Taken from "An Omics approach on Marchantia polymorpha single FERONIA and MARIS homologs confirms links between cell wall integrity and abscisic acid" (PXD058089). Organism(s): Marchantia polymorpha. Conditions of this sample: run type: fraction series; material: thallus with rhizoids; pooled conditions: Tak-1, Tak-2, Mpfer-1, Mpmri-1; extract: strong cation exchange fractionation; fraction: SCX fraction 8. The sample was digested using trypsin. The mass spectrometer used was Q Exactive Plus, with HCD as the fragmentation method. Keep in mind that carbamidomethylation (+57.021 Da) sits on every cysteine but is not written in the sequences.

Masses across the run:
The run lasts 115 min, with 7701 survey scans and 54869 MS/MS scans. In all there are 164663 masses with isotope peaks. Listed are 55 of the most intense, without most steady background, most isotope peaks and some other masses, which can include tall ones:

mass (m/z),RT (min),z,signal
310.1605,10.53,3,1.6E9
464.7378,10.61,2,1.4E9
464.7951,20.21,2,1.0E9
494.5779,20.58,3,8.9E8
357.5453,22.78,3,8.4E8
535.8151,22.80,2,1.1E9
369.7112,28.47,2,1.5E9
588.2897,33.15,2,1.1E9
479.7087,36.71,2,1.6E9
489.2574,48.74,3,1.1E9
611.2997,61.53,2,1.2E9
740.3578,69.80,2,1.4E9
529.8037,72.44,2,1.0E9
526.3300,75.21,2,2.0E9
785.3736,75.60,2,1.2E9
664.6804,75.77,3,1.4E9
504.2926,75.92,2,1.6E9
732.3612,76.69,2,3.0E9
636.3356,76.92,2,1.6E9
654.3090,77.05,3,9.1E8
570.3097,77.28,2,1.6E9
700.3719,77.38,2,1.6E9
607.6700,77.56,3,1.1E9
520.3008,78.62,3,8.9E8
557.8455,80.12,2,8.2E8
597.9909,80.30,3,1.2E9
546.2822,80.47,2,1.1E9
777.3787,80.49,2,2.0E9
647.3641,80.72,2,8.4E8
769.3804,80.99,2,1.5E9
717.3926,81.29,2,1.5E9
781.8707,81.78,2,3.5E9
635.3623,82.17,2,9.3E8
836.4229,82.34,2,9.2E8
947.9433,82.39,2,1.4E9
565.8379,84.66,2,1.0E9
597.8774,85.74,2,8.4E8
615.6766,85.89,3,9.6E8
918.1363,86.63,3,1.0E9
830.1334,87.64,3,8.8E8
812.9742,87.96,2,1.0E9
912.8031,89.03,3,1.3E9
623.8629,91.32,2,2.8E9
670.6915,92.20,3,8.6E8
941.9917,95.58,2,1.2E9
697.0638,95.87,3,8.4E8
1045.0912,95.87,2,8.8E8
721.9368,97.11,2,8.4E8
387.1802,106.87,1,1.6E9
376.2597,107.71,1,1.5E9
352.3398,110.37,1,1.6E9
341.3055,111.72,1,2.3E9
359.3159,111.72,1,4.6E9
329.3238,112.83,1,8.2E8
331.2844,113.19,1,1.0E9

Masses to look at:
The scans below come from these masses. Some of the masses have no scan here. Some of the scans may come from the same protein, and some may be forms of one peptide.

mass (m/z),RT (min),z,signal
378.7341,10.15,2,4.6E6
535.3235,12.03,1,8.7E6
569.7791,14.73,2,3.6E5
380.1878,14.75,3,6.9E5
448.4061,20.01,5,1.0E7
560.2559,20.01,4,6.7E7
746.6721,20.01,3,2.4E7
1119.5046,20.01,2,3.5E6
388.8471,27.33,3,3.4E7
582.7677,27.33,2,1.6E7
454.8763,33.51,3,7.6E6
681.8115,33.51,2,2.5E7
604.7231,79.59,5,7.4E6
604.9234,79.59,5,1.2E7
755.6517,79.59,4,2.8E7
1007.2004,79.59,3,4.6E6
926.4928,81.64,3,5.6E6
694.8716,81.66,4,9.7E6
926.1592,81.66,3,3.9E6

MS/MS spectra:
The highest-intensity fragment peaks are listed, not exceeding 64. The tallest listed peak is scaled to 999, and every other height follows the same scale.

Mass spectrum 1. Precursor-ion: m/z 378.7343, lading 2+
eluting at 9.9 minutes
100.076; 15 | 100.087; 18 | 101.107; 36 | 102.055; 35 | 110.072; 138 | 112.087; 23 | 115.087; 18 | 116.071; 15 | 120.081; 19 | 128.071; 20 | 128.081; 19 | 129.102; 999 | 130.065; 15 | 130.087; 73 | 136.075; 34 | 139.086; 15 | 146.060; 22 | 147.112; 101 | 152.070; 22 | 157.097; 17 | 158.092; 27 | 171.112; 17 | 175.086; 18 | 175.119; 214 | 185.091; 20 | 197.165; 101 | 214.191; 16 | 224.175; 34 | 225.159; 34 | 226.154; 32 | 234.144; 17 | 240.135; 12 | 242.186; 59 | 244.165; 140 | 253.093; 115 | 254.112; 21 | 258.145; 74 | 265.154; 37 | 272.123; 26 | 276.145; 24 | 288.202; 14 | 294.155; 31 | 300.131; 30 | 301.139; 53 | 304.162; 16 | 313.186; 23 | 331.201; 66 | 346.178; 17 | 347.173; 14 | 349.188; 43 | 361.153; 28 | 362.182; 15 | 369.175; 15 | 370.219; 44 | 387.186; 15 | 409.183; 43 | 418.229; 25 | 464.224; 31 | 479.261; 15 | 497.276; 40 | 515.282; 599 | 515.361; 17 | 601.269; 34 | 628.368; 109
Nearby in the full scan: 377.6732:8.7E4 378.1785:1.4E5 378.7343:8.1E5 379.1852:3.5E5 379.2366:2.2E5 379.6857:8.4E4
First choice: KLPSSPK (confidence 99%)
Protein: a variant or close relative of Uncharacterized protein (AXG93_2381s1380, A0A176VQ56)
Peak assignments: 101.107 = a1 | 129.102 = y1-H2O | 130.087 = y1-NH3 | 147.112 = y1 | 214.191 = a2 | 224.175 = b2-H2O | 225.159 = b2-NH3 | 226.154 = y2-H2O | 242.186 = b2 | 244.165 = y2 | 254.112 = internal PSS-H2O | 258.145 = y5^2 | 272.123 = internal PSS | 313.186 = y3-H2O | 331.201 = y3 | 369.175 = internal PSSP | 370.219 = parent-NH3^2 | 418.229 = y4 | 497.276 = y5-H2O | 515.282 = y5 | 628.368 = y6

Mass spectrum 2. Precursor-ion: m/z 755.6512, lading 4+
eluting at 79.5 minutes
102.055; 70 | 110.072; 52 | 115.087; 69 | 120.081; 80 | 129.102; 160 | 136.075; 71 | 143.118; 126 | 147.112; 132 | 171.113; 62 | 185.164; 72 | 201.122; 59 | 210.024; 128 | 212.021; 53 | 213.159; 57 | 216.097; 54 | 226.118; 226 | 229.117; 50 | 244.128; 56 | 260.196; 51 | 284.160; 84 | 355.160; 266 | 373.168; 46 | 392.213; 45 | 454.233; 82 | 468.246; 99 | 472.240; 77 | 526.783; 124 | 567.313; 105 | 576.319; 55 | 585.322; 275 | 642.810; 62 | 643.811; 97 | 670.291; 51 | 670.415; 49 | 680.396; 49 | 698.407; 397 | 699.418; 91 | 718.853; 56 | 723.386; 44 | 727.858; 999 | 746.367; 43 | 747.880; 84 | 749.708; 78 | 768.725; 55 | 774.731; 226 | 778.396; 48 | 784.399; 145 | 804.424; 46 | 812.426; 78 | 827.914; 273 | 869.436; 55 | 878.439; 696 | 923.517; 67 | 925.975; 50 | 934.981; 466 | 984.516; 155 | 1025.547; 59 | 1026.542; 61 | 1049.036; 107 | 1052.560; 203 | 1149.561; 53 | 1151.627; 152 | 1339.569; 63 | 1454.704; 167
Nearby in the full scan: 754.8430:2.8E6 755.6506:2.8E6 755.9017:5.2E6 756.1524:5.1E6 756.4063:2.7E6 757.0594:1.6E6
First choice: DKEVILPQEVITSIPAHEEIKEEASSK (confidence 99%)
Protein: a variant or close relative of Uncharacterized protein (AXG93_2381s1380, A0A176VQ56)
Peak assignments: 102.055 = imm(E) | 110.072 = imm(H) | 129.102 = y1-H2O | 147.112 = y1 | 185.164 = internal VI-CO | 201.122 = internal SI | 213.159 = internal VI | 226.118 = b2-H2O | 229.117 = internal EV | 244.128 = b2 | 284.160 = b5-H2O^2 | 355.160 = b3-H2O | 373.168 = b3 | 392.213 = y4 | 454.233 = b4-H2O | 468.246 = internal LPQE | 472.240 = b4 | 526.783 = b9^2 | 567.313 = b5-H2O | 576.319 = b10^2 | 585.322 = b5 | 643.811 = y11^2 | 670.415 = a6 | 680.396 = b6-H2O | 698.407 = b6 | 718.853 = y13-H2O^2 | 727.858 = y13^2 | 774.731 = y21^3 | 778.396 = y7 | 784.399 = y14^2 | 812.426 = y22^3 | 827.914 = y15^2 | 869.436 = y16-H2O^2 | 878.439 = y16^2 | 923.517 = b8 | 925.975 = y17-H2O^2 | 934.981 = y17^2 | 984.516 = y18^2 | 1049.036 = y19^2 | 1052.560 = b9 | 1149.561 = y10 | 1151.627 = b10 | 1454.704 = y13

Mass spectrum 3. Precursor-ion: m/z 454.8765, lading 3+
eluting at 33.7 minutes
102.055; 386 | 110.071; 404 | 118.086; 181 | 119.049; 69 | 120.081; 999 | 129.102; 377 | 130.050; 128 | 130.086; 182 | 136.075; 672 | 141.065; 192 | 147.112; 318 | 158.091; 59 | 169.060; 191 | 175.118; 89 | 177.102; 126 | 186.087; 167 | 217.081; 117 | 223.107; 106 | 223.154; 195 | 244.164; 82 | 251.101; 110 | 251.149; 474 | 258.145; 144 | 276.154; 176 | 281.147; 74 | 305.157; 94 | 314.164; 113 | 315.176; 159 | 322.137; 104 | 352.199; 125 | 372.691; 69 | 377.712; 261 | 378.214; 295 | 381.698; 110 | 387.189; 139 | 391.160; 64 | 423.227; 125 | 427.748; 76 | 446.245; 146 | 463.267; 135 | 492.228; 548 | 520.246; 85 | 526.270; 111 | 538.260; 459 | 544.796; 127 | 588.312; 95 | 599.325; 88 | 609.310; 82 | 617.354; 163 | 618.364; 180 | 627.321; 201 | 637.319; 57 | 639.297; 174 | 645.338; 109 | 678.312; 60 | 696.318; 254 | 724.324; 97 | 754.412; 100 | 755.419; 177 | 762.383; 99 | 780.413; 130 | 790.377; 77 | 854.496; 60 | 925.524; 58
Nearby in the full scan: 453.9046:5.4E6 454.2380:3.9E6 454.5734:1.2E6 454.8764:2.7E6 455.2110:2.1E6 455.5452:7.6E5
First choice: HLTADEGFSEEK (confidence 99%)
Protein: a variant or close relative of Uncharacterized protein (AXG93_2381s1380, A0A176VQ56)
Peak assignments: 102.055 = imm(E) | 110.071 = imm(H) | 120.081 = imm(F) | 129.102 = y1-H2O | 130.086 = y1-NH3 | 147.112 = y1 | 217.081 = internal SE | 223.154 = a2 | 251.149 = b2 | 258.145 = y2-H2O | 276.154 = y2 | 352.199 = b3 | 387.189 = y3-H2O | 492.228 = y4 | 520.246 = b5-H2O | 538.260 = b5 | 639.297 = y5 | 678.312 = y6-H2O | 696.318 = y6 | 724.324 = b7

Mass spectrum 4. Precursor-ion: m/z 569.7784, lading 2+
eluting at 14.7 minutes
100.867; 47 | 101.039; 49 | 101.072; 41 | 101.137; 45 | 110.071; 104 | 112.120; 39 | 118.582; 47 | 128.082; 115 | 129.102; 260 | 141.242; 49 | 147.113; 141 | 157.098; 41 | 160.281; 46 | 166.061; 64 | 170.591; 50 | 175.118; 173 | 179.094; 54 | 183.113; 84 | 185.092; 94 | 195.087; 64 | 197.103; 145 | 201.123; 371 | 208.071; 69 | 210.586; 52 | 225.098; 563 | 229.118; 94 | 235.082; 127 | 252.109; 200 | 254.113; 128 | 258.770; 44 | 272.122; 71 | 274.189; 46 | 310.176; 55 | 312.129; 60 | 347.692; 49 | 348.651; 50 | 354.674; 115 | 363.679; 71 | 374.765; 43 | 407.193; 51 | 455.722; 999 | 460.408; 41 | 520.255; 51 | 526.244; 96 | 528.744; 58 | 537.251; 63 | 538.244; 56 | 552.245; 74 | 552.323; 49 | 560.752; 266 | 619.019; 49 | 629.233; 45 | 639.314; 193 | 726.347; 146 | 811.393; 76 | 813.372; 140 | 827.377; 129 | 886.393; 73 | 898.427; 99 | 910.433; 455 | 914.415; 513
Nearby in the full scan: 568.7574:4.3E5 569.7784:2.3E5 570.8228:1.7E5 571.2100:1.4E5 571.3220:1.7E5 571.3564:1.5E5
First choice: EVPSSPTHER (confidence 98%)
Protein: a variant or close relative of Uncharacterized protein (AXG93_2381s1380, A0A176VQ56)
Peak assignments: 110.071 = imm(H) | 175.118 = y1 | 201.123 = a2 | 229.118 = b2 | 254.113 = internal PSS-H2O | 272.122 = internal PSS | 354.674 = y6-H2O^2 | 363.679 = y6^2 | 407.193 = y7^2 | 455.722 = y8^2 | 639.314 = y5 | 726.347 = y6 | 813.372 = y7 | 910.433 = y8

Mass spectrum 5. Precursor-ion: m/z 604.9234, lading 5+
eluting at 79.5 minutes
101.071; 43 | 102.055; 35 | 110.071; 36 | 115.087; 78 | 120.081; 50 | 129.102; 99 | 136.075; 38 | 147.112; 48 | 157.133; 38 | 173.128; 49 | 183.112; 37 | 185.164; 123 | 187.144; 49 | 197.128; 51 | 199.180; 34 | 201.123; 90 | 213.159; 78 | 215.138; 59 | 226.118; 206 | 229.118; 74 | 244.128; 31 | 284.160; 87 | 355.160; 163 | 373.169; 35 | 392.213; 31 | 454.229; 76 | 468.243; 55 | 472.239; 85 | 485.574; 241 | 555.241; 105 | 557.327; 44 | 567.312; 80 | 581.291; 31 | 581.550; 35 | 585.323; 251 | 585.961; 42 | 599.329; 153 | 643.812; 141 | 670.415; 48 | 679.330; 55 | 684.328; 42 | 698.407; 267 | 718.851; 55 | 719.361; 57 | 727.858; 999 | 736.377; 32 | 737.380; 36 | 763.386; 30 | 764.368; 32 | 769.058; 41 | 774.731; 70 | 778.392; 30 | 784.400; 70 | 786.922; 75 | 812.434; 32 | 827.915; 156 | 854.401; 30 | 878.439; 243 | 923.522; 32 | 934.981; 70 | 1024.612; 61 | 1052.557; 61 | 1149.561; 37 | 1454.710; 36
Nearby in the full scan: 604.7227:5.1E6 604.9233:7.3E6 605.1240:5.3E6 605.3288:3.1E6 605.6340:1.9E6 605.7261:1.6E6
First choice: DKEVILPQEVITSIPAHEEIKEEASSK selected as M+1 (confidence 99%)
Protein: a variant or close relative of Uncharacterized protein (AXG93_2381s1380, A0A176VQ56)
Peak assignments: 101.071 = imm(Q) | 102.055 = imm(E) | 110.071 = imm(H) | 129.102 = y1-H2O | 147.112 = y1 | 173.128 = internal SI-CO | 183.112 = internal SI-H2O | 185.164 = internal VI-CO | 187.144 = internal IT-CO | 197.128 = internal IT-H2O | 201.123 = internal SI | 213.159 = internal VI | 215.138 = internal IT | 226.118 = b2-H2O | 229.118 = internal EV | 244.128 = b2 | 284.160 = b5-H2O^2 | 355.160 = b3-H2O | 373.169 = b3 | 392.213 = y4 | 454.229 = b4-H2O | 468.243 = internal LPQE | 472.239 = b4 | 485.574 = y13^3 | 557.327 = a5 | 567.312 = b5-H2O | 585.323 = b5 | 585.961 = y16^3 | 643.812 = y11^2 | 670.415 = a6 | 679.330 = y12^2 | 698.407 = b6 | 718.851 = y13-H2O^2 | 727.858 = y13^2 | 774.731 = y21^3 | 778.392 = y7 | 784.400 = y14^2 | 827.915 = y15^2 | 878.439 = y16^2 | 923.522 = b8 | 934.981 = y17^2 | 1052.557 = b9 | 1149.561 = y10 | 1454.710 = y13

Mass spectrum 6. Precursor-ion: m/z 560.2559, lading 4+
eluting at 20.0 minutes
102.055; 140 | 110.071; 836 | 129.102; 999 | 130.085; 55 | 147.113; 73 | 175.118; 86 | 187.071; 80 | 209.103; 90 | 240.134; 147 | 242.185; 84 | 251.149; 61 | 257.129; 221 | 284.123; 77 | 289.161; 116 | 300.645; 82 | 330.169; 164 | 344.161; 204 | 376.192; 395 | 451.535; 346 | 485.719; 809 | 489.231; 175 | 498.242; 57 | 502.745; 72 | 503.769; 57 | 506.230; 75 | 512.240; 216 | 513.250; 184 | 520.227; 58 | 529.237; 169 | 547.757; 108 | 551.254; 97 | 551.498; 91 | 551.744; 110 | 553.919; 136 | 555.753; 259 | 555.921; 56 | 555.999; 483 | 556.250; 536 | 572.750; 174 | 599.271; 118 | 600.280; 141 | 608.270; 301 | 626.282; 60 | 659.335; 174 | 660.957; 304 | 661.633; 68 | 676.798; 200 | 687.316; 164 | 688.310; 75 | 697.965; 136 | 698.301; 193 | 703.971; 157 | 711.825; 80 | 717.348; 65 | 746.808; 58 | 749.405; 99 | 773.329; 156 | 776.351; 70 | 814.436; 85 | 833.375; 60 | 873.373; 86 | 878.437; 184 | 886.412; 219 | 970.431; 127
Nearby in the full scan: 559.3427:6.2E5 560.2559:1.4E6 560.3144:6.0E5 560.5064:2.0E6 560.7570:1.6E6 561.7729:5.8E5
First choice: KEGEEAELHASSPGESSHSGGR (confidence 99%)
Protein: Uncharacterized protein (AXG93_2381s1380, A0A176VQ56)
Peak assignments: 102.055 = imm(E) | 110.071 = imm(H) | 175.118 = y1 | 187.071 = internal EG | 209.103 = internal HA | 240.134 = b2-H2O | 251.149 = internal LH | 257.129 = y5^2 | 284.123 = internal PGE | 289.161 = y3 | 300.645 = y6^2 | 344.161 = y7^2 | 376.192 = y4 | 451.535 = y14^3 | 485.719 = y10^2 | 489.231 = y15^3 | 512.240 = b9^2 | 513.250 = y5 | 520.227 = y11-H2O^2 | 529.237 = y11^2 | 547.757 = b10^2 | 555.753 = parent-H2O^4 | 555.921 = y17^3 | 555.999 = parent-NH3^4 | 556.250 = parent-NH3^4 iso1 | 572.750 = y12^2 | 600.280 = y6 | 608.270 = y13^2 | 660.957 = y20^3 | 676.798 = y14^2 | 687.316 = y7 | 703.971 = y21^3 | 711.825 = b14^2 | 773.329 = b7 | 776.351 = b15^2 | 833.375 = y17^2 | 873.373 = y9 | 886.412 = b8 | 970.431 = y10

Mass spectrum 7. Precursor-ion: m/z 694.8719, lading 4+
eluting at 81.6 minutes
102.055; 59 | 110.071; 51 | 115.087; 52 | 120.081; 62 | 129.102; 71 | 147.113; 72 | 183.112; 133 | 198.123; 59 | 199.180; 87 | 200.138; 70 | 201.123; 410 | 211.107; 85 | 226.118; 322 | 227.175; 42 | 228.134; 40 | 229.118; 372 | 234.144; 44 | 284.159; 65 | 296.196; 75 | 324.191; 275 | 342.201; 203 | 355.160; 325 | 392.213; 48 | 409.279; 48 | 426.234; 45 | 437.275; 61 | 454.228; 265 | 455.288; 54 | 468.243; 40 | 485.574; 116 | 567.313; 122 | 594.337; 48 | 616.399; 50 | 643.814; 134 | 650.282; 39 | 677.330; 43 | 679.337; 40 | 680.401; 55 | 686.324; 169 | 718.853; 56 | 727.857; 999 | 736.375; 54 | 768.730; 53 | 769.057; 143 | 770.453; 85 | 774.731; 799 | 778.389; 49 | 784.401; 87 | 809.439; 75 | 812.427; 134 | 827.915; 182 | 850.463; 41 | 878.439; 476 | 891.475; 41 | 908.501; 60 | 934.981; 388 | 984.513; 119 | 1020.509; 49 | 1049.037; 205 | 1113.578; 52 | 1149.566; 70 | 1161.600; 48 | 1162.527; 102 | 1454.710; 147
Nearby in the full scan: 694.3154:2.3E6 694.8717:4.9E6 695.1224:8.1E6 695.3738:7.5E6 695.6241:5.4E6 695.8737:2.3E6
Against scan 2, this peptide measures about 243.12 Da lighter. Shared peaks include scan 2's y14^2, y15^2, y16^2, y17^2, y18^2, y19^2, y21^3 and y22^3. Shifted by that mass: that scan's b4 to 229.118 (b2 here), b5 to 342.201 (b3 here), b6 to 455.288 (b4 here), b8 to 680.401 (b6 here), b9 to 809.439 (b7 here).
First choice: EVILPQEVITSIPAHEEIKEEASSK (confidence 99%)
Protein: a variant or close relative of Uncharacterized protein (AXG93_2381s1380, A0A176VQ56)
Peak assignments: 102.055 = a1 | 110.071 = imm(H) | 129.102 = y1-H2O | 147.113 = y1 | 198.123 = internal PQ-CO | 199.180 = internal IL-CO | 201.123 = a2 | 211.107 = b2-H2O | 226.118 = internal PQ | 227.175 = internal IL | 229.118 = b2 | 234.144 = y2 | 324.191 = b3-H2O | 342.201 = b3 | 355.160 = internal PQE | 392.213 = y4 | 437.275 = b4-H2O | 454.228 = internal PQEV | 455.288 = b4 | 468.243 = internal LPQE | 485.574 = y13^3 | 567.313 = internal PQEVI | 643.814 = y11^2 | 679.337 = y12^2 | 680.401 = b6 | 718.853 = y13-H2O^2 | 727.857 = y13^2 | 774.731 = y21^3 | 778.389 = y7 | 784.401 = y14^2 | 809.439 = b7 | 812.427 = y22^3 | 827.915 = y15^2 | 878.439 = y16^2 | 891.475 = y8 | 908.501 = b8 | 934.981 = y17^2 | 984.513 = y18^2 | 1020.509 = y9 | 1049.037 = y19^2 | 1149.566 = y10 | 1161.600 = y21^2 | 1454.710 = y13

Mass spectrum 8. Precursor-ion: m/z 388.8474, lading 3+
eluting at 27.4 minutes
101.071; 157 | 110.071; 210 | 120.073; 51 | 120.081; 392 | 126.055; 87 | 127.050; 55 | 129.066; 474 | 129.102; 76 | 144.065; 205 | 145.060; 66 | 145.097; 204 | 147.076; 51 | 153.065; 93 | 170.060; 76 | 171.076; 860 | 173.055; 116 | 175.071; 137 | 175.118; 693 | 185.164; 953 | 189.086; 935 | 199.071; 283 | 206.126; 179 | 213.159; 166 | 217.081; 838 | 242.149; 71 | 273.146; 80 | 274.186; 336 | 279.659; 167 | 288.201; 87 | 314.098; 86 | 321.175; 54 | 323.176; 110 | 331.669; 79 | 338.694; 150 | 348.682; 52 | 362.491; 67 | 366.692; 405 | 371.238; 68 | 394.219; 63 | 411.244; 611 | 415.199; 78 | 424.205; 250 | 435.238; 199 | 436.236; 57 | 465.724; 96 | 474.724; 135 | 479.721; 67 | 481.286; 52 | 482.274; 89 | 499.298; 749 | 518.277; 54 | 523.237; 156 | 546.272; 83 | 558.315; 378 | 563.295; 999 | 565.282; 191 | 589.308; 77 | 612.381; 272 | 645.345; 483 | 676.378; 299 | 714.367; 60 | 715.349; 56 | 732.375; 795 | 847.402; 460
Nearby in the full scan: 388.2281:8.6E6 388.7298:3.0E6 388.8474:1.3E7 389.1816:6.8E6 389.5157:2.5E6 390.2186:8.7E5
First choice: TDTDSSFHVR (confidence 99%)
Protein: Uncharacterized protein (AXG93_2381s1380, A0A176VQ56)
Peak assignments: 110.071 = imm(H) | 120.081 = imm(F) | 147.076 = internal SS-CO | 175.071 = internal SS | 175.118 = y1 | 189.086 = a2 | 199.071 = b2-H2O | 206.126 = y3^2 | 217.081 = b2 | 274.186 = y2 | 279.659 = y4^2 | 323.176 = y5^2 | 366.692 = y6^2 | 394.219 = y3-NH3 | 411.244 = y3 | 415.199 = y7-H2O^2 | 424.205 = y7^2 | 465.724 = y8-H2O^2 | 474.724 = y8^2 | 523.237 = y9-H2O^2 | 558.315 = y4 | 645.345 = y5 | 714.367 = y6-H2O | 715.349 = y6-NH3 | 732.375 = y6 | 847.402 = y7

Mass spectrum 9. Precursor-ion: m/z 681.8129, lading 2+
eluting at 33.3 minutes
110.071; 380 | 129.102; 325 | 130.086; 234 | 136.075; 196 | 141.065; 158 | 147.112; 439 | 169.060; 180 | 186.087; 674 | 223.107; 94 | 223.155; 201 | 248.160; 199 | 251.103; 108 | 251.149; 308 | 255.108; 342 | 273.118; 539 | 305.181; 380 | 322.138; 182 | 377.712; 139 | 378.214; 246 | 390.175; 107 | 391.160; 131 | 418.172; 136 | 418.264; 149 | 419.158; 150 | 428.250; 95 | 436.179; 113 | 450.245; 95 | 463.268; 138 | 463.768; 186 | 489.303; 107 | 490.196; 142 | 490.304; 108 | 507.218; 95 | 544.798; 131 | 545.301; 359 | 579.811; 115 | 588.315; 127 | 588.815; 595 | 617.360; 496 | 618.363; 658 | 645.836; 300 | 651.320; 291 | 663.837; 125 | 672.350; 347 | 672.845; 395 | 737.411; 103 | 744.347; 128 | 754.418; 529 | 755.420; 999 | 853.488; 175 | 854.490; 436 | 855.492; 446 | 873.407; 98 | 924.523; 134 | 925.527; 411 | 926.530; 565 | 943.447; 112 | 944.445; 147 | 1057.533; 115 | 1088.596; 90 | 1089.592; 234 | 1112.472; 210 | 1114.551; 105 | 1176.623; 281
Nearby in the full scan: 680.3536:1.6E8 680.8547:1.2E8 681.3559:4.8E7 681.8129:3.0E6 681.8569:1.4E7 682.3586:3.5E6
First choice: HLTADEGFSEEK (confidence 60%); else something unlisted (confidence 40%)
Protein: a variant or close relative of Uncharacterized protein (AXG93_2381s1380, A0A176VQ56), if the peptide is right
Peak assignments: 110.071 = imm(H) | 129.102 = y1-H2O | 130.086 = y1-NH3 | 147.112 = y1 | 223.155 = a2 | 251.149 = b2 | 1112.472 = y10
Apparently also in the isolation window: ANSYAVHGAALGTK (2+), giving 186.087 = b2 | 248.160 = y2 | 273.118 = b3 | 305.181 = y3 | 418.264 = y4 | 489.303 = y5 | 507.218 = b5 | 617.360 = y7 | 754.418 = y8 | 853.488 = y9 | 924.523 = y10

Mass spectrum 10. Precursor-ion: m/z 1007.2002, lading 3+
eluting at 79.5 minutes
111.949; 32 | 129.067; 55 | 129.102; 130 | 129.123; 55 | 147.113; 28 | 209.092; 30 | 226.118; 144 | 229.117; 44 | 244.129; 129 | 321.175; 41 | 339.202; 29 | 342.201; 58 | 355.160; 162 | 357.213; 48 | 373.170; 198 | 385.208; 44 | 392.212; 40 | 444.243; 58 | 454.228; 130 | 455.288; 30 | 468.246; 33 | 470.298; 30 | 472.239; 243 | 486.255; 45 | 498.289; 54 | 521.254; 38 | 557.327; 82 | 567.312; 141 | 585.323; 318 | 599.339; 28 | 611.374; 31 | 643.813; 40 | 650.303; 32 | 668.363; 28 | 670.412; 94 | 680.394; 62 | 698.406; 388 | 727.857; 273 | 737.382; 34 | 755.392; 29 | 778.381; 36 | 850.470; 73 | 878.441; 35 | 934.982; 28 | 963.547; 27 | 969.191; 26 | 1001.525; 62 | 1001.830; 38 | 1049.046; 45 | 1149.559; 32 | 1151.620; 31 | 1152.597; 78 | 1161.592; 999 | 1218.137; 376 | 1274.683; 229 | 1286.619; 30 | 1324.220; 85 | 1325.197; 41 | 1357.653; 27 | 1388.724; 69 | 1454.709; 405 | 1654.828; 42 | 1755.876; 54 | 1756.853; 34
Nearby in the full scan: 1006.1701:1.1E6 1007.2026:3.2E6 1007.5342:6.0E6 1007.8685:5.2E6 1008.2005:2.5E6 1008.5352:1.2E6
The same neutral mass as scan 2, in a different charge state and at about the same time. The peaks in common include that scan's y4, y10, y11^2, y13, y13^2, y16^2, y17^2 and y19^2.
First choice: DKEVILPQEVITSIPAHEEIKEEASSK (confidence 99%)
Protein: a variant or close relative of Uncharacterized protein (AXG93_2381s1380, A0A176VQ56)
Peak assignments: 129.102 = y1-H2O | 147.113 = y1 | 226.118 = b2-H2O | 229.117 = internal EV | 244.129 = b2 | 321.175 = y3 | 339.202 = internal LPQ | 342.201 = internal EVI | 355.160 = b3-H2O | 357.213 = internal KEV | 373.170 = b3 | 392.212 = y4 | 444.243 = a4 | 454.228 = b4-H2O | 455.288 = internal EVIL | 468.246 = internal LPQE | 470.298 = internal KEVI | 472.239 = b4 | 521.254 = y5 | 557.327 = a5 | 567.312 = b5-H2O | 585.323 = b5 | 643.813 = y11^2 | 650.303 = y6 | 668.363 = internal PQEVIT | 670.412 = a6 | 680.394 = b6-H2O | 698.406 = b6 | 727.857 = y13^2 | 878.441 = y16^2 | 934.982 = y17^2 | 1001.525 = parent-NH3^3 | 1049.046 = y19^2 | 1149.559 = y10 | 1151.620 = b10 | 1152.597 = y21-H2O^2 | 1161.592 = y21^2 | 1218.137 = y22^2 | 1274.683 = y23^2 | 1286.619 = y11 | 1324.220 = y24^2 | 1357.653 = y12 | 1388.724 = y25^2 | 1454.709 = y13 | 1654.828 = y15 | 1755.876 = y16

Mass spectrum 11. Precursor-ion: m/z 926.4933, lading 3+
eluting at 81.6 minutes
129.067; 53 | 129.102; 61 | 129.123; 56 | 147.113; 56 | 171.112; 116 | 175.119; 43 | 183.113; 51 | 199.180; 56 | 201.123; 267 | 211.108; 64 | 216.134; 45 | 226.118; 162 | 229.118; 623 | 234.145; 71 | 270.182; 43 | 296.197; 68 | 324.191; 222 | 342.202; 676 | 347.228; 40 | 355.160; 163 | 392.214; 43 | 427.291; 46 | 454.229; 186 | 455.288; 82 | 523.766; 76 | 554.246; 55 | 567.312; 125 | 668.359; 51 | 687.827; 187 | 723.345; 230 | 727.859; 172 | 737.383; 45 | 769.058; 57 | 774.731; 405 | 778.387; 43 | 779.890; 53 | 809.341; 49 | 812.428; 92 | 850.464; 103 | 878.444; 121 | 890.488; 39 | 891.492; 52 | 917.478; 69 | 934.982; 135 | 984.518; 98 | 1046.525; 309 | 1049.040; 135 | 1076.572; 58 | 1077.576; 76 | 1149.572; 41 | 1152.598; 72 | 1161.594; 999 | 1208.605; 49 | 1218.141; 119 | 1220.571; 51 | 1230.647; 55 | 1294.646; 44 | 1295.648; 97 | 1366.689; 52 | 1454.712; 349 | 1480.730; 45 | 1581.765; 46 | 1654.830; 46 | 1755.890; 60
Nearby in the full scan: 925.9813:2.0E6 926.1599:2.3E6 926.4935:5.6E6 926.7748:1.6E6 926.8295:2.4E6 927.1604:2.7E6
First choice: EVILPQEVITSIPAHEEIKEEASSK selected as M+1 (confidence 99%)
Protein: a variant or close relative of Uncharacterized protein (AXG93_2381s1380, A0A176VQ56)
Peak assignments: 129.102 = y1-H2O | 147.113 = y1 | 201.123 = a2 | 211.108 = b2-H2O | 216.134 = y2-H2O | 226.118 = internal PQ | 229.118 = b2 | 234.145 = y2 | 324.191 = b3-H2O | 342.202 = b3 | 355.160 = internal PQE | 392.214 = y4 | 427.291 = a4 | 454.229 = internal PQEV | 455.288 = b4 | 567.312 = internal PQEVI | 668.359 = internal PQEVIT | 727.859 = y13^2 | 778.387 = y7 | 812.428 = y22^3 | 878.444 = y16^2 | 934.982 = y17^2 | 984.518 = y18^2 | 1049.040 = y19^2 | 1149.572 = y10 | 1152.598 = y21-H2O^2 | 1161.594 = y21^2 | 1218.141 = y22^2 | 1454.712 = y13 | 1654.830 = y15 | 1755.890 = y16

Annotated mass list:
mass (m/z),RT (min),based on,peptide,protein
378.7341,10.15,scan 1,KLPSSPK,a variant or close relative of Uncharacterized protein (A0A176VQ56)
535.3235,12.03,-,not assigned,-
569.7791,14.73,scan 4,EVPSSPTHER,a variant or close relative of Uncharacterized protein (A0A176VQ56)
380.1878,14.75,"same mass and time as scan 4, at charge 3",EVPSSPTHER,a variant or close relative of Uncharacterized protein (A0A176VQ56)
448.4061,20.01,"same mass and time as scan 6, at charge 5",KEGEEAELHASSPGESSHSGGR,Uncharacterized protein (A0A176VQ56)
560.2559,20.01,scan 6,KEGEEAELHASSPGESSHSGGR,Uncharacterized protein (A0A176VQ56)
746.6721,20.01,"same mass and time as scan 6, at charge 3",KEGEEAELHASSPGESSHSGGR,Uncharacterized protein (A0A176VQ56)
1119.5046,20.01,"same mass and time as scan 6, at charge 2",KEGEEAELHASSPGESSHSGGR,Uncharacterized protein (A0A176VQ56)
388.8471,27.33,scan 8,TDTDSSFHVR,Uncharacterized protein (A0A176VQ56)
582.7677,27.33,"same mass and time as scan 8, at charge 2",TDTDSSFHVR,Uncharacterized protein (A0A176VQ56)
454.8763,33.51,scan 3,HLTADEGFSEEK,a variant or close relative of Uncharacterized protein (A0A176VQ56)
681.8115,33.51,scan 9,HLTADEGFSEEK (uncertain),"a variant or close relative of Uncharacterized protein (A0A176VQ56), if the peptide is right"
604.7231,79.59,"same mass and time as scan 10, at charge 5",DKEVILPQEVITSIPAHEEIKEEASSK,a variant or close relative of Uncharacterized protein (A0A176VQ56)
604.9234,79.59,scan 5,DKEVILPQEVITSIPAHEEIKEEASSK selected as M+1,a variant or close relative of Uncharacterized protein (A0A176VQ56)
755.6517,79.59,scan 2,DKEVILPQEVITSIPAHEEIKEEASSK,a variant or close relative of Uncharacterized protein (A0A176VQ56)
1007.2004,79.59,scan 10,DKEVILPQEVITSIPAHEEIKEEASSK,a variant or close relative of Uncharacterized protein (A0A176VQ56)
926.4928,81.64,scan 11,EVILPQEVITSIPAHEEIKEEASSK selected as M+1,a variant or close relative of Uncharacterized protein (A0A176VQ56)
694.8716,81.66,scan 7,EVILPQEVITSIPAHEEIKEEASSK,a variant or close relative of Uncharacterized protein (A0A176VQ56)
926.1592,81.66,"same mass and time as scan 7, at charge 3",EVILPQEVITSIPAHEEIKEEASSK,a variant or close relative of Uncharacterized protein (A0A176VQ56)

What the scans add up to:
- Scans 1, 2, 3, 4, 5, 6, 7, 8, 10 and 11: 7 peptides of Uncharacterized protein (AXG93_2381s1380, A0A176VQ56) or of its close relatives. Scan 9 may belong here too.